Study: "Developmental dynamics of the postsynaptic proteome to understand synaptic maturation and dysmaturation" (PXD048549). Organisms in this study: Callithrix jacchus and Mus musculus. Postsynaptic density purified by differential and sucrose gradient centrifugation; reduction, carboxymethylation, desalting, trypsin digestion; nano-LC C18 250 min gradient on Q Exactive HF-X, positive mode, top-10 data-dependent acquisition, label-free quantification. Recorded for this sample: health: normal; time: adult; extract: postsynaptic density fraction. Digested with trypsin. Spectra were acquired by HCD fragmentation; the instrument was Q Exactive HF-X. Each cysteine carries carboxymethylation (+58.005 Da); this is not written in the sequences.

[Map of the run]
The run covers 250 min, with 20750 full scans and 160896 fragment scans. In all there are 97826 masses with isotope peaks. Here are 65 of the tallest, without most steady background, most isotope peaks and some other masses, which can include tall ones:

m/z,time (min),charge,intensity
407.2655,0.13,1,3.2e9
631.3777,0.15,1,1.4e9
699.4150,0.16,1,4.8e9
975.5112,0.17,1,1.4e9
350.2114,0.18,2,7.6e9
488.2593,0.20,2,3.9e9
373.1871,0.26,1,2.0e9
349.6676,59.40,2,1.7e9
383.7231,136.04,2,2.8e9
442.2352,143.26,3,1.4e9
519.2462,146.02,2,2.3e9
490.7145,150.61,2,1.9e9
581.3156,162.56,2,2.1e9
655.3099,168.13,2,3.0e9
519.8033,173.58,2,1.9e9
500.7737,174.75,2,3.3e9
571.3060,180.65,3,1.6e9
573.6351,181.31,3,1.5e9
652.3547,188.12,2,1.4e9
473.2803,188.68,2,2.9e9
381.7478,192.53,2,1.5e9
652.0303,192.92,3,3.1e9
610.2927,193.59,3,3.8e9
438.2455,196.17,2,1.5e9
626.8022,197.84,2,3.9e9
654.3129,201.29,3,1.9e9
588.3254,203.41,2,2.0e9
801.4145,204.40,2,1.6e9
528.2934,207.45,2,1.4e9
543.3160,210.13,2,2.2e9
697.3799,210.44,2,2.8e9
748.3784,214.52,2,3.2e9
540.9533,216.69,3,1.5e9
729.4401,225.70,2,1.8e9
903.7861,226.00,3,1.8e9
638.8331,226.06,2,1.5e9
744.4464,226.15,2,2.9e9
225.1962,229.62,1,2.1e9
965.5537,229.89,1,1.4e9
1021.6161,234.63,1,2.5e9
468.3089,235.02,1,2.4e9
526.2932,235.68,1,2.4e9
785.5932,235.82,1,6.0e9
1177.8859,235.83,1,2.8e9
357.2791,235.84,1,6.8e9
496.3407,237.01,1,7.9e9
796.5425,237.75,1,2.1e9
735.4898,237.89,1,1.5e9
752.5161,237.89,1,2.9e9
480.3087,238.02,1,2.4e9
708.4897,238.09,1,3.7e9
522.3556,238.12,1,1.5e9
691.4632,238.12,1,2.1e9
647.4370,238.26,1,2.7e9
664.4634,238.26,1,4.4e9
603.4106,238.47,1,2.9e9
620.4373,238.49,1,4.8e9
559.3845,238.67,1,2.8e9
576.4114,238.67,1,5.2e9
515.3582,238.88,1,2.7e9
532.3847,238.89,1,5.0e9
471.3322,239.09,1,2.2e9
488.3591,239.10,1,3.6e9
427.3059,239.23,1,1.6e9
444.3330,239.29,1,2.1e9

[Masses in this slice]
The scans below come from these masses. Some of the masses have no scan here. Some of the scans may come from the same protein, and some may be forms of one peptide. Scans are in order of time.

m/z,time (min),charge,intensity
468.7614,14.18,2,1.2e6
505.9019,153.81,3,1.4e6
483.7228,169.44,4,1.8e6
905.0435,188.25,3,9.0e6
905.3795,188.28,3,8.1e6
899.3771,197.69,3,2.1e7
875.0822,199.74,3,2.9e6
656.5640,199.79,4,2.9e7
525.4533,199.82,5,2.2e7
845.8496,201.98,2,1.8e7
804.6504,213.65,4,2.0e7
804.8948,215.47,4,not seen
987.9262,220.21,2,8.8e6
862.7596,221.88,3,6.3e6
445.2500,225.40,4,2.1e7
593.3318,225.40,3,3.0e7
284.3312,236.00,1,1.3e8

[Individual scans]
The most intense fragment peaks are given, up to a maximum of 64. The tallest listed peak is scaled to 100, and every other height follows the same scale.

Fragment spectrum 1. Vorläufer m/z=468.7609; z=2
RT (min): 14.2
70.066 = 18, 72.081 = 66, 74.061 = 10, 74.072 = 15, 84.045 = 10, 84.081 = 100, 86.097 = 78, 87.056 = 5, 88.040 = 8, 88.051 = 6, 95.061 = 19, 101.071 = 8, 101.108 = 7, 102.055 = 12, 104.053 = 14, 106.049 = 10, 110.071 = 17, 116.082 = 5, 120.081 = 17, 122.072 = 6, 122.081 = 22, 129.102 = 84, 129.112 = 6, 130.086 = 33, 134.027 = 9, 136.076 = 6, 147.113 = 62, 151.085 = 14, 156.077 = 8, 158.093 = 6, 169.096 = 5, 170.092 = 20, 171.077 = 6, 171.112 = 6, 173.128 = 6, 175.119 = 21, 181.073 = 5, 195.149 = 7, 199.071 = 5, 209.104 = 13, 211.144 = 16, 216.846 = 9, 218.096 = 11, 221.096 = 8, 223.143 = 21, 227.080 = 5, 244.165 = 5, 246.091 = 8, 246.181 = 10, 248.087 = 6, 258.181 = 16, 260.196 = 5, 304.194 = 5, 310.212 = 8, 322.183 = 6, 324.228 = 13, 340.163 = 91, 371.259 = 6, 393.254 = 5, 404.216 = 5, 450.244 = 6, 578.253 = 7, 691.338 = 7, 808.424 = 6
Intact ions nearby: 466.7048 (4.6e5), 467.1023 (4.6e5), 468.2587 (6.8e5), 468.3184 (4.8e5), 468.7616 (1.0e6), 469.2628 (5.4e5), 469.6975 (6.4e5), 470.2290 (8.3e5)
ID: no reliable match

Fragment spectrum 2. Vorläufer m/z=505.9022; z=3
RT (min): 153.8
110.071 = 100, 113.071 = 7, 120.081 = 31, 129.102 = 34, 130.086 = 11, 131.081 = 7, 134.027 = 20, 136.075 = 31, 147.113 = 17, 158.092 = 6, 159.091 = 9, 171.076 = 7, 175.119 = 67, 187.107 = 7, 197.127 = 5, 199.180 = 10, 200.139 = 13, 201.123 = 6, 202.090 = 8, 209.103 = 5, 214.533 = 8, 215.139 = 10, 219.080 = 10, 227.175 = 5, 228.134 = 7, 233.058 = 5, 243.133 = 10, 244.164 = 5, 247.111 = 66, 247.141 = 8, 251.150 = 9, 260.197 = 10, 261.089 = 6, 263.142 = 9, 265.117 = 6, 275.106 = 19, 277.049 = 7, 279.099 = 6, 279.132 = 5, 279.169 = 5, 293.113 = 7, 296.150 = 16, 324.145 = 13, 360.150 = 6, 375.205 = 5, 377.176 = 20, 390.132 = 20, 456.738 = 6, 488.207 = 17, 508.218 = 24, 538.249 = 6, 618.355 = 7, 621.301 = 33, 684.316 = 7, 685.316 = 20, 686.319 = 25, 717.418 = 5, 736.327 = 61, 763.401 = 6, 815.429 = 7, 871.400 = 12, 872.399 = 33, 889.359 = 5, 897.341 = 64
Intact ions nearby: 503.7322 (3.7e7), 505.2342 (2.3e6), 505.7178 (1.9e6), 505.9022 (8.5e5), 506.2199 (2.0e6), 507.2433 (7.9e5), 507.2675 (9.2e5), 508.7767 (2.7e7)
ID: GTFAHLSELHCDK
ID confidence: low, 60%
From: Hemoglobin subunit beta (HBB, Q6WN28) (or a close relative), if the peptide is right
Peak annotations:
110.071: immonium H
120.081: immonium F
129.102: y1-H2O
130.086: y1-NH3
131.081: a2
147.113: y1
377.176: b4
889.359: y7
Likely also present: ICDLMSDR [z=2] - y1 175.119, b2 275.106, b3 390.132, y4 508.218, y5 621.301, y6 736.327, y7 897.341

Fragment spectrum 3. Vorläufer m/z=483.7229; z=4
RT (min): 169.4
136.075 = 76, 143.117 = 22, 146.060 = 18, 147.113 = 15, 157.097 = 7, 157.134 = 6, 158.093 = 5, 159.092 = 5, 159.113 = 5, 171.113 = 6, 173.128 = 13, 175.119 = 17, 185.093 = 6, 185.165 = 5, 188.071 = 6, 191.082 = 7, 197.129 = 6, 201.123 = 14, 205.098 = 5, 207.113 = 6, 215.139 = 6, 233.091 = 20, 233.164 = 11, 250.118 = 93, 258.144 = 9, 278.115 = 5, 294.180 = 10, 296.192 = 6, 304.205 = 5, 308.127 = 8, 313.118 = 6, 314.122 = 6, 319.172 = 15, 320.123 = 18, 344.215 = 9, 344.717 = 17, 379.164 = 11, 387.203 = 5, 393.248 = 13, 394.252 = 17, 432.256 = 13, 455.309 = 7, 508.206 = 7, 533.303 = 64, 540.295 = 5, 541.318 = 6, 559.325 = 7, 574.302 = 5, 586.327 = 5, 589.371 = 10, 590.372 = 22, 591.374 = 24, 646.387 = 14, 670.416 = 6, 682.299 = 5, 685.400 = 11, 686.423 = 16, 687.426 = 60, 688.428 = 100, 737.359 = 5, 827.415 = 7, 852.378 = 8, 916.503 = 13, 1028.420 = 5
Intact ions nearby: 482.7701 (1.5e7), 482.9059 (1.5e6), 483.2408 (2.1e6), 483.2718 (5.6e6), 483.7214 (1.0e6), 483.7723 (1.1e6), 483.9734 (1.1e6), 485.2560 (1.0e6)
ID: VN[+0.9840]GLPSPTHSAHCSFYR
ID confidence: very low, 25%
From: Serine/threonine-protein kinase DCLK1 (DCLK1, A0A5F4WN18), if the peptide is right
Peak annotations:
136.075: immonium Y
158.093: y1-NH3
175.119: y1
682.299: y11++
1028.420: y8

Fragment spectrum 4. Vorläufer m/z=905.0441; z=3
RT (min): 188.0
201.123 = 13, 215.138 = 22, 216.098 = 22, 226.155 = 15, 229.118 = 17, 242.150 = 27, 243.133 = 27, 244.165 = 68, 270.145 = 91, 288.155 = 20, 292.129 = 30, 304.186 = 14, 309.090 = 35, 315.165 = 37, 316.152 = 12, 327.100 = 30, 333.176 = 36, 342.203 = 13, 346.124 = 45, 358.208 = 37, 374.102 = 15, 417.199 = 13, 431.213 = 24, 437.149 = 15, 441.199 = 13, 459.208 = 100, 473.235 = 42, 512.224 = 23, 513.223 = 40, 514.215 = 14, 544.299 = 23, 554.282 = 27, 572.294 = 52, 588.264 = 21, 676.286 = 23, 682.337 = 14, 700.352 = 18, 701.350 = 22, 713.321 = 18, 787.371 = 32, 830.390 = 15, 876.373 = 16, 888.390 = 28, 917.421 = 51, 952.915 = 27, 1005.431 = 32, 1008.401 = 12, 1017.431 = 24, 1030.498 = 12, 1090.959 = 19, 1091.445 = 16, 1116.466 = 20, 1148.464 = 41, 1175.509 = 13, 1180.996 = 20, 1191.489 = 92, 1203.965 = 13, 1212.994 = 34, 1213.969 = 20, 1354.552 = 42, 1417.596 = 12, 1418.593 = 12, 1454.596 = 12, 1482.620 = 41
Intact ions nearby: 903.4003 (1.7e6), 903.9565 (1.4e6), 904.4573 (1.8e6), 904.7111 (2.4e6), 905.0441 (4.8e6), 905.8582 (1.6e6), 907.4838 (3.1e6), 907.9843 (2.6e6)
ID: SSIEDM[+15.9949]EESDRPCEISEIDDNPK picked at isotope +1
ID confidence: very high, 99%
From: Opalin (OPALIN, F6WCK4)
Peak annotations:
201.123: internal SI
215.138: internal IE-CO
226.155: y2-H2O
229.118: internal ID
243.133: internal IE
244.165: y2
270.145: b3-H2O
288.155: b3
346.124: internal EES
358.208: y3
417.199: b4
459.208: y8++
473.235: y4
514.215: b5-H2O
588.264: y5
701.350: y6
787.371: y13++
830.390: y7
888.390: y15++
917.421: y8
952.915: y16++
1017.431: y17++
1030.498: y9
1090.959: y18++
1116.466: y19-CH4SO++
1148.464: y19++
1203.965: y20-H2O++
1212.994: y20++
1417.596: y12
1418.593: y12 isotope

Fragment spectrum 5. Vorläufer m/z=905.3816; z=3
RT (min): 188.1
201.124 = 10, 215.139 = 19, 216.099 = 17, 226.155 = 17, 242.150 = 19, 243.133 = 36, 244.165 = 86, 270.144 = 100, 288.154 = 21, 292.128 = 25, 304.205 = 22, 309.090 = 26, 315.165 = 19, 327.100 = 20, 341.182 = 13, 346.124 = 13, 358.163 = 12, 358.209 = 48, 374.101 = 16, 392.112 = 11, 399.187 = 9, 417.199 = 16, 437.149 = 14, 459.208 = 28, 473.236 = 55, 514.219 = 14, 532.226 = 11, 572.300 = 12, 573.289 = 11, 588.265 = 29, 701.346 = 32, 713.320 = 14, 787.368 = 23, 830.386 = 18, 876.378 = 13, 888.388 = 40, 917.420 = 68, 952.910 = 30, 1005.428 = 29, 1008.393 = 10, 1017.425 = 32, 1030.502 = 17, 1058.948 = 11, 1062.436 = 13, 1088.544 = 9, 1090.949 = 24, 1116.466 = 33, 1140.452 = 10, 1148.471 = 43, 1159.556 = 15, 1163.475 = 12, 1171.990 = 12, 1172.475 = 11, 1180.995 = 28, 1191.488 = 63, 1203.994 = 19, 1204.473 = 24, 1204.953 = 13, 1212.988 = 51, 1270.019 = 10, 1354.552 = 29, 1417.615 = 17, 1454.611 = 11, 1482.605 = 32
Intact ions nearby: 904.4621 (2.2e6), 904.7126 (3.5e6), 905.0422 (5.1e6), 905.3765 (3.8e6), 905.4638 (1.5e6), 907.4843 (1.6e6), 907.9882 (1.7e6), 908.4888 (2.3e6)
ID: SSIEDM[+15.9949]EESDRPCEISEIDDNPK picked at isotope +2
ID confidence: very high, 99%
From: Opalin (OPALIN, F6WCK4)
Peak annotations:
201.124: internal SI
215.139: internal IE-CO
226.155: y2-H2O
243.133: internal IE
244.165: y2
270.144: b3-H2O
288.154: b3
341.182: y3-NH3
346.124: internal EES
358.163: internal IED
358.209: y3
374.101: internal EDM[+15.9949]-H2O
392.112: internal EDM[+15.9949]
399.187: b4-H2O
417.199: b4
459.208: y8++
473.236: y4
514.219: b5-H2O
532.226: b5
588.265: y5
701.346: y6
787.368: y13++
830.386: y7
888.388: y15++
917.420: y8
952.910: y16++
1017.425: y17++
1030.502: y9
1058.948: y18-CH4SO++
1090.949: y18++
1116.466: y19-CH4SO++
1148.471: y19++
1159.556: y10
1203.994: y20-H2O++
1204.473: y20-NH3++
1212.988: y20++
1417.615: y12

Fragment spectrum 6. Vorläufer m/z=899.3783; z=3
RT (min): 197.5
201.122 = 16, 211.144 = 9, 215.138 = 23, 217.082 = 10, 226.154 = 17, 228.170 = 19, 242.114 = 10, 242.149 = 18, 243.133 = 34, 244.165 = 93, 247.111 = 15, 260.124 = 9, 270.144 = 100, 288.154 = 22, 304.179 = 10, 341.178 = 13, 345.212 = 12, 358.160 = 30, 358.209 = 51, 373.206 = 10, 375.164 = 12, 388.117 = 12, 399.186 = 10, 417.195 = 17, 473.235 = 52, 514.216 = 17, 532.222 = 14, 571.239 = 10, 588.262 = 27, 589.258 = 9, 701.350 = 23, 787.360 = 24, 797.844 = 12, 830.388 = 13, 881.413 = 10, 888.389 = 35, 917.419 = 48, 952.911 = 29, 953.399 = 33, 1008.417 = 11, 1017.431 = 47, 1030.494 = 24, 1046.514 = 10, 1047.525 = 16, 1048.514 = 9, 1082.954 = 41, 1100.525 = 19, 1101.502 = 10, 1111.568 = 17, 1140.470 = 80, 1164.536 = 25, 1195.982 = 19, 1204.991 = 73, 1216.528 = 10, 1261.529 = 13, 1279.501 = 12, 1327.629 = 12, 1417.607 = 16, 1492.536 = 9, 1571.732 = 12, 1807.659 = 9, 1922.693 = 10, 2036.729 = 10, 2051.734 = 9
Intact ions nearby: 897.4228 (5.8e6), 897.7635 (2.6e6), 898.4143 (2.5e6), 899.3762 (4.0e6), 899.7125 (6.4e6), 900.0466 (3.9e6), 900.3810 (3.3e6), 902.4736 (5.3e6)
ID: SSIEDMEESDRPCEISEIDDNPK
ID confidence: very high, 99%
From: Opalin (OPALIN, F6WCK4)
Peak annotations:
201.122: internal SI
215.138: internal IE-CO
217.082: internal ES
226.154: y2-H2O
243.133: internal IE
244.165: y2
270.144: b3-H2O
288.154: b3
341.178: y3-NH3
358.160: internal IED
358.209: y3
388.117: internal PCE
399.186: b4-H2O
417.195: b4
473.235: y4
514.216: b5-H2O
532.222: b5
571.239: y5-NH3
588.262: y5
701.350: y6
787.360: y13++
830.388: y7
888.389: y15++
917.419: y8
952.911: y16++
1008.417: y17-H2O++
1017.431: y17++
1030.494: y9
1082.954: y18++
1140.470: y19++
1195.982: y20-H2O++
1204.991: y20++
1261.529: y21++
1279.501: b11
1417.607: y12

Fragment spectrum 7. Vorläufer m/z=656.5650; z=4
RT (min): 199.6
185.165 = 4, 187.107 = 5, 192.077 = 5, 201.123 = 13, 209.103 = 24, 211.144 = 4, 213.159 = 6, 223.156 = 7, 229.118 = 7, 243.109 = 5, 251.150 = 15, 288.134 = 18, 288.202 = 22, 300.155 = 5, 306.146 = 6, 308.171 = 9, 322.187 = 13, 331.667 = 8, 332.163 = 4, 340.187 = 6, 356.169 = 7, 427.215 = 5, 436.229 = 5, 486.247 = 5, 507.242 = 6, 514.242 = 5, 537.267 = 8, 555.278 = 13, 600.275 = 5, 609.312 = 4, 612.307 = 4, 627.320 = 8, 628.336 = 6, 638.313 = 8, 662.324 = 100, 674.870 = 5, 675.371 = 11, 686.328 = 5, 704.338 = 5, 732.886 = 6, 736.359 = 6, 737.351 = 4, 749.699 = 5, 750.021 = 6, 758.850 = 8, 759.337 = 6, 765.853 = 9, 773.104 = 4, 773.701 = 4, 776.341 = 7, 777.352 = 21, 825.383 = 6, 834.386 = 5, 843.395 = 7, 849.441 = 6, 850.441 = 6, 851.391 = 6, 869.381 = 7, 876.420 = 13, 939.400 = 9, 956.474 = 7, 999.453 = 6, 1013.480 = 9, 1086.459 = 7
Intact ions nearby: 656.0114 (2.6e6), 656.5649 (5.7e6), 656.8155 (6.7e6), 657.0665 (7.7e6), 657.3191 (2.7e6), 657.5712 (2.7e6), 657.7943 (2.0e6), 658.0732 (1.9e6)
ID: GTFAHLSELHCDKLHVDPENFR
ID confidence: very high, 99%
From: Hemoglobin subunit beta (HBB, Q6WN28) (or a close relative)
Peak annotations:
201.123: internal LS
209.103: internal AH
223.156: internal HL-CO
251.150: internal HL
288.134: b3-H2O
306.146: b3
322.187: y2
331.667: y5++
356.169: internal FAH
436.229: y3
486.247: a5
507.242: y8++
514.242: b5
555.278: y9-NH3++
609.312: b6-H2O
627.320: b6
662.324: y5
749.699: y18+++
759.337: y6-H2O
765.853: y12++
777.352: y6
825.383: b8-H2O
834.386: y13++
843.395: b8
876.420: y7
956.474: b9
1013.480: y8

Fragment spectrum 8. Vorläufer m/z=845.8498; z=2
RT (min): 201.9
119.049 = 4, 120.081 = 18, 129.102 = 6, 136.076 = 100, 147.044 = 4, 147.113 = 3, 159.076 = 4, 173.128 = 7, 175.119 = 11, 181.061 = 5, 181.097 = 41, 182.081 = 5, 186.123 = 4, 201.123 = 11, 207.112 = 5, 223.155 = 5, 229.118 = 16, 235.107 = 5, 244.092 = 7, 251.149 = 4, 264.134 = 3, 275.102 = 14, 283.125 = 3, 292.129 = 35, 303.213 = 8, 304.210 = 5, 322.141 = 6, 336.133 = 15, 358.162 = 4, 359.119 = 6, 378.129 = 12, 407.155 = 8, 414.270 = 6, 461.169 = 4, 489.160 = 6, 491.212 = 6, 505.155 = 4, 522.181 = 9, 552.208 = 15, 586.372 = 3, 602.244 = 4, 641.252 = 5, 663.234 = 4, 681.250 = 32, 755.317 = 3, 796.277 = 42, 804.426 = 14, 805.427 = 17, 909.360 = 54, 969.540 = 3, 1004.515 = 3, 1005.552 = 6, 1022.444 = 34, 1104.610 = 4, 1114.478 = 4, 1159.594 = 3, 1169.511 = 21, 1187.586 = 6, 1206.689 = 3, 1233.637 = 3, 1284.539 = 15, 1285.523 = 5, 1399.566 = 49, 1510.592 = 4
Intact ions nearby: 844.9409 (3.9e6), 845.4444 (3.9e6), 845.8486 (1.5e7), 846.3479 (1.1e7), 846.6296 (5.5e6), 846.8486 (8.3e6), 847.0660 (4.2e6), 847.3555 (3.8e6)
ID: YQDDFLLDESECR
ID confidence: very high, 99%
From: Serine/threonine-protein kinase DCLK1 (DCLK1, A0A5F4WN18)
Peak annotations:
120.081: immonium F
136.076: immonium Y
175.119: y1
201.123: internal LD-CO
229.118: internal LD
244.092: internal QD
264.134: a2
275.102: b2-NH3
292.129: b2
336.133: y2
358.162: internal LDE
359.119: internal QDD
378.129: internal DDF
407.155: b3
491.212: internal DDFL
505.155: b4-NH3
522.181: b4
552.208: y4
663.234: y5-H2O
681.250: y5
755.317: y12-H2O++
796.277: y6
909.360: y7
1022.444: y8
1169.511: y9
1284.539: y10
1399.566: y11
1510.592: y12-NH3

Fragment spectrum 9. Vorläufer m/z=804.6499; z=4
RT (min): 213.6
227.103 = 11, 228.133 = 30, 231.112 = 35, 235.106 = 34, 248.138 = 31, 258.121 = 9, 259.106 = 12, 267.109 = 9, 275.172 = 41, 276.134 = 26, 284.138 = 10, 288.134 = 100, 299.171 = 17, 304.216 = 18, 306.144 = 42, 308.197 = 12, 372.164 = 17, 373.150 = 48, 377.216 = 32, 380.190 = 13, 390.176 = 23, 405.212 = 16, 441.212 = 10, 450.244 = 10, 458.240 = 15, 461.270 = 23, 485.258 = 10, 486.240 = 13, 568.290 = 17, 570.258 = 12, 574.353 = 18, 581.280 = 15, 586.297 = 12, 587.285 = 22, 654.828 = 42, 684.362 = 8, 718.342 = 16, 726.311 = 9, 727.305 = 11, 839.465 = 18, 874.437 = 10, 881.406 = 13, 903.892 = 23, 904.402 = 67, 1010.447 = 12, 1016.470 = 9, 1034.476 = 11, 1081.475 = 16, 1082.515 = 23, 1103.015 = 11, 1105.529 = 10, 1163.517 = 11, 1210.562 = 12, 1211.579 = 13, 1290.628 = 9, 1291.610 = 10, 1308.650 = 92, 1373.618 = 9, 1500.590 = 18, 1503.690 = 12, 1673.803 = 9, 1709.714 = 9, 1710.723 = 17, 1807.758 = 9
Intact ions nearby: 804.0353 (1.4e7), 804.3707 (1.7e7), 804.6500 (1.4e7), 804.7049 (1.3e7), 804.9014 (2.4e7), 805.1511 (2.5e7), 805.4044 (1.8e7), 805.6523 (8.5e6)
ID: FSAVQVLEHPWVNDDGLPENEHQLSVAGK
ID confidence: high, 90%
From: Serine/threonine-protein kinase DCLK1 (DCLK1, A0A5F4WN18)
Peak annotations:
228.133: internal VAG
235.106: b2
275.172: y3
288.134: b3-H2O
299.171: internal AVQ
306.144: b3
377.216: a4
380.190: internal LEH
405.212: b4
461.270: y5
574.353: y6
654.828: y12++
727.305: internal PWVNDD
839.465: y8
881.406: b23+++
1103.015: y20++
1290.628: y12-H2O
1291.610: y12-NH3
1308.650: y12

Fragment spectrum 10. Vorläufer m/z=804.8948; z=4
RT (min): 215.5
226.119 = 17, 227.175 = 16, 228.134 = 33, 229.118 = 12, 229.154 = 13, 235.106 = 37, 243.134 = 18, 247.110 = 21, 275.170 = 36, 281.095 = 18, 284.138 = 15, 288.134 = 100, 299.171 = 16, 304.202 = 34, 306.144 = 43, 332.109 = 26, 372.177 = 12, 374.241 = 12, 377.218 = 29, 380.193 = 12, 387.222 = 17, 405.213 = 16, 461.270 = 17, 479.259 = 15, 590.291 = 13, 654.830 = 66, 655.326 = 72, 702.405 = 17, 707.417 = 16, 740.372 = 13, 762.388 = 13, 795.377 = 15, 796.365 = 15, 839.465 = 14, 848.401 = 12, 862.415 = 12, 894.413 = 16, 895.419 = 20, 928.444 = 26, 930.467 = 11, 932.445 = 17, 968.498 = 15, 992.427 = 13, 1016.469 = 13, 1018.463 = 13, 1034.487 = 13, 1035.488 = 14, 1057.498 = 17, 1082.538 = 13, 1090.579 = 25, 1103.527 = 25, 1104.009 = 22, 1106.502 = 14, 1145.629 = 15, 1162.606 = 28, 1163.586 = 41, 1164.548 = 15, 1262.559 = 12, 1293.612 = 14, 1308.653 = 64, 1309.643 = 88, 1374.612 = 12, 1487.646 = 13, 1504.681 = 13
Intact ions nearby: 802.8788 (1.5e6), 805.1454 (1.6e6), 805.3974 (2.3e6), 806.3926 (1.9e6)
ID: FSAVQVLEHPWVNDDGLPEN[+0.9840]EHQLSVAGK
ID confidence: low, 40%
Competing matches: FSAVQVLEHPWVN[+0.9840]DDGLPENEHQLSVAGK (very low, 35%)
Same sequence; the site is what is uncertain.
From: Serine/threonine-protein kinase DCLK1 (DCLK1, A0A5F4WN18), if the peptide is right
Peak annotations, assuming the first:
228.134: internal VAG
235.106: b2
275.170: y3
288.134: b3-H2O
299.171: internal AVQ
306.144: b3
374.241: y4
377.218: a4
380.193: internal LEH
405.213: b4
461.270: y5
479.259: internal VLEH
655.326: y12++
702.405: y7
740.372: y14++
839.465: y8
862.415: y23+++
895.419: y24+++
968.498: y9
1090.579: b10-H2O
1103.527: y20++
1309.643: y12

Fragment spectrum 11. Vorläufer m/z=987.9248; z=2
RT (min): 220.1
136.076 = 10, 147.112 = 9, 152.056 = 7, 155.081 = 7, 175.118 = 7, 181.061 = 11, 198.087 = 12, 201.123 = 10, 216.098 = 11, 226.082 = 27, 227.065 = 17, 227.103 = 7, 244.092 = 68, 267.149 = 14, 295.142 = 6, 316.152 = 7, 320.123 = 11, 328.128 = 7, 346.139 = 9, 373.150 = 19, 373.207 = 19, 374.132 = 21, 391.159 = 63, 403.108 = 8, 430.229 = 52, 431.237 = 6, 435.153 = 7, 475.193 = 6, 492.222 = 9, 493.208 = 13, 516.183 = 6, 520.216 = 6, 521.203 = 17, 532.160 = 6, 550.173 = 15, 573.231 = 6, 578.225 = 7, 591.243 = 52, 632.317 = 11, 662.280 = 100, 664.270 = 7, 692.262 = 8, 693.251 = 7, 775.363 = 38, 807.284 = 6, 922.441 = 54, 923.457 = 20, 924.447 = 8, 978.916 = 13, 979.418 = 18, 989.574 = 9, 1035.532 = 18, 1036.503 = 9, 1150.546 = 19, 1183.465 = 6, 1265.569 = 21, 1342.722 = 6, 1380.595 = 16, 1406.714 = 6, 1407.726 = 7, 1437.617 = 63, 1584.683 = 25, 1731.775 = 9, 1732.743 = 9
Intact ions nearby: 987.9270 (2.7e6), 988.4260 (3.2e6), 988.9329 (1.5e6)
ID: QDFFGDDDIFIACGPEK
ID confidence: very high, 99%
From: Serine/threonine-protein kinase DCLK1 (DCLK1, A0A5F4WN18)
Peak annotations:
147.112: y1
155.081: internal GP
216.098: a2
226.082: b2-H2O
227.065: b2-NH3
227.103: internal PE
244.092: b2
267.149: internal FF-CO
295.142: internal FF
320.123: internal FGD
346.139: internal IAC
373.150: b3-H2O
373.207: y3
374.132: b3-NH3
391.159: b3
403.108: internal GDDD
430.229: y4
435.153: internal FGDD
493.208: internal FIAC
520.216: b4-H2O
521.203: b4-NH3
573.231: y5-H2O
578.225: b5-NH3
591.243: y5
662.280: y6
692.262: b6-H2O
693.251: b6-NH3
775.363: y7
978.916: prec-H2O++
979.418: prec-NH3++
1150.546: y10
1183.465: b10-NH3
1265.569: y11
1380.595: y12
1437.617: y13
1584.683: y14

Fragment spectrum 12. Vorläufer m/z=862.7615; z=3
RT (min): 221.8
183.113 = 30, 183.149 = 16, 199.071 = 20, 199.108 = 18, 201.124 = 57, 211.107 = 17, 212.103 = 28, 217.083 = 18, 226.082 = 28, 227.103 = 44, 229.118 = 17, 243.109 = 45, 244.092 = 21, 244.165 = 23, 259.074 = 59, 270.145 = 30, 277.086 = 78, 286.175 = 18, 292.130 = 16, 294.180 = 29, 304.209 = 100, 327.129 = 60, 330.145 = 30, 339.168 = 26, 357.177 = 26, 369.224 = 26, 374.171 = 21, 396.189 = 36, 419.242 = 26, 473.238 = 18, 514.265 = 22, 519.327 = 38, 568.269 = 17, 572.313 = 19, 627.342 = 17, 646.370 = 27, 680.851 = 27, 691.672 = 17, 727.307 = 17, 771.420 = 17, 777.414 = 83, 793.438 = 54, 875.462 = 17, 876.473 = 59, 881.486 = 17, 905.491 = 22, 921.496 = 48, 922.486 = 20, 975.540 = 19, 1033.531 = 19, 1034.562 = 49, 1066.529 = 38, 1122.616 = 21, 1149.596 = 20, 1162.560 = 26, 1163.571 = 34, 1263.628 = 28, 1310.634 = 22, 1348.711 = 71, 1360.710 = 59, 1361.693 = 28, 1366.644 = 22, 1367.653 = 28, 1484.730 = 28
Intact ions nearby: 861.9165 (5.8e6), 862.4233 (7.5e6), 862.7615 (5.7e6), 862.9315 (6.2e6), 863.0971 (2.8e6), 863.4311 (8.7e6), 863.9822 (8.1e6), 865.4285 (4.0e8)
ID: ISSLDQLVEGESYVCGSIEPFKK
ID confidence: low, 60%
From: Serine/threonine-protein kinase DCLK1 (DCLK1, A0A5F4WN18), if the peptide is right
Peak annotations:
183.113: b2-H2O
201.124: b2
270.145: b3-H2O
519.327: y4
905.491: y8
1066.529: y9
1310.634: y11-H2O

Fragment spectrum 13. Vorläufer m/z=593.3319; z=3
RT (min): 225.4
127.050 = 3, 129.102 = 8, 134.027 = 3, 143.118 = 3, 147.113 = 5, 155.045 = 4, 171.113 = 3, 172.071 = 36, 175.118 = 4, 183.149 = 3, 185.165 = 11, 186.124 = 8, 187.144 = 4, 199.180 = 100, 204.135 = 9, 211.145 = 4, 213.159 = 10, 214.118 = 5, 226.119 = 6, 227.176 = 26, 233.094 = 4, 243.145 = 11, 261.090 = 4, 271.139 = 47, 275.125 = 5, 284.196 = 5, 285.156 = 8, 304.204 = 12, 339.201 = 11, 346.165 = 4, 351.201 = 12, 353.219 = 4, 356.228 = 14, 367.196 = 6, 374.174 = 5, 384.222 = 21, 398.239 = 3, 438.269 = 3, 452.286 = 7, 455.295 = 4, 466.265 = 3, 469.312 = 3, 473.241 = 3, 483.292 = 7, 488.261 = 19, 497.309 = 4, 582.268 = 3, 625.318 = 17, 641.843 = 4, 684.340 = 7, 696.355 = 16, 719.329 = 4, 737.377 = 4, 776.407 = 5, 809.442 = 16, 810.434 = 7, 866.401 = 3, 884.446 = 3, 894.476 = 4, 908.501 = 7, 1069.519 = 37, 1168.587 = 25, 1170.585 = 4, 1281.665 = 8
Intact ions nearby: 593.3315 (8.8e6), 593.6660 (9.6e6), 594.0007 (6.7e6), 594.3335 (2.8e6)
ID: LLGNVLVCVLAHHFGK
ID confidence: very high, 99%
From: Hemoglobin subunit beta (HBB, Q6WN28) (or a close relative)
Peak annotations:
129.102: y1-H2O
143.118: internal LG-CO
147.113: y1
171.113: internal LG
172.071: internal GN
185.165: internal VL-CO
186.124: y2-H2O
199.180: a2
204.135: y2
213.159: internal VL
214.118: internal NV
227.176: b2
233.094: internal VC-CO
261.090: internal VC
271.139: internal GNV
275.125: internal HH
284.196: b3
285.156: internal LGN
351.201: y3
374.174: internal LVC
384.222: internal LGNV
398.239: b4
469.312: a5
473.241: internal VLVC
488.261: y4
497.309: b5
625.318: y5
696.355: y6
776.407: y14++
809.442: y7
908.501: y8
1069.519: y9
1168.587: y10
1281.665: y11

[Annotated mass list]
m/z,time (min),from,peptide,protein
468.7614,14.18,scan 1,unlabelled,-
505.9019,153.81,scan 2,GTFAHLSELHCDK (uncertain),"HBB (or a close relative), if the peptide is right"
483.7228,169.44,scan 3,VN[+0.9840]GLPSPTHSAHCSFYR (only a guess),"DCLK1, if the peptide is right"
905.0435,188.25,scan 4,SSIEDM[+15.9949]EESDRPCEISEIDDNPK picked at isotope +1,OPALIN
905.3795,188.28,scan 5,SSIEDM[+15.9949]EESDRPCEISEIDDNPK picked at isotope +2,OPALIN
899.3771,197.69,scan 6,SSIEDMEESDRPCEISEIDDNPK,OPALIN
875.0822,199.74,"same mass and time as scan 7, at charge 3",GTFAHLSELHCDKLHVDPENFR,HBB (or a close relative)
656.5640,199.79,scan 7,GTFAHLSELHCDKLHVDPENFR,HBB (or a close relative)
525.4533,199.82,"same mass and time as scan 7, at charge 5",GTFAHLSELHCDKLHVDPENFR,HBB (or a close relative)
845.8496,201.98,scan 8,YQDDFLLDESECR,DCLK1
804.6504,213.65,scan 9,FSAVQVLEHPWVNDDGLPENEHQLSVAGK,DCLK1
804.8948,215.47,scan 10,FSAVQVLEHPWVNDDGLPEN[+0.9840]EHQLSVAGK (only a guess),"DCLK1, if the peptide is right"
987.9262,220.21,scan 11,QDFFGDDDIFIACGPEK,DCLK1
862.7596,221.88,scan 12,ISSLDQLVEGESYVCGSIEPFKK (uncertain),"DCLK1, if the peptide is right"
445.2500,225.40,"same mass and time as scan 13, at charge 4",LLGNVLVCVLAHHFGK,HBB (or a close relative)
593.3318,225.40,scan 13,LLGNVLVCVLAHHFGK,HBB (or a close relative)
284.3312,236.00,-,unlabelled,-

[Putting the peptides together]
- Scans 7 and 13: 2 peptides of Hemoglobin subunit beta (HBB, Q6WN28). These scans cover residues 84-121 of its 147 residues. Scan 2 may belong here too.
- Scans 8, 9 and 11: 3 peptides of Serine/threonine-protein kinase DCLK1 (DCLK1, A0A5F4WN18). These scans cover residues 246-262, 265-277 and 636-664 of its 740 residues. Scans 3, 10 and 12 may belong here too.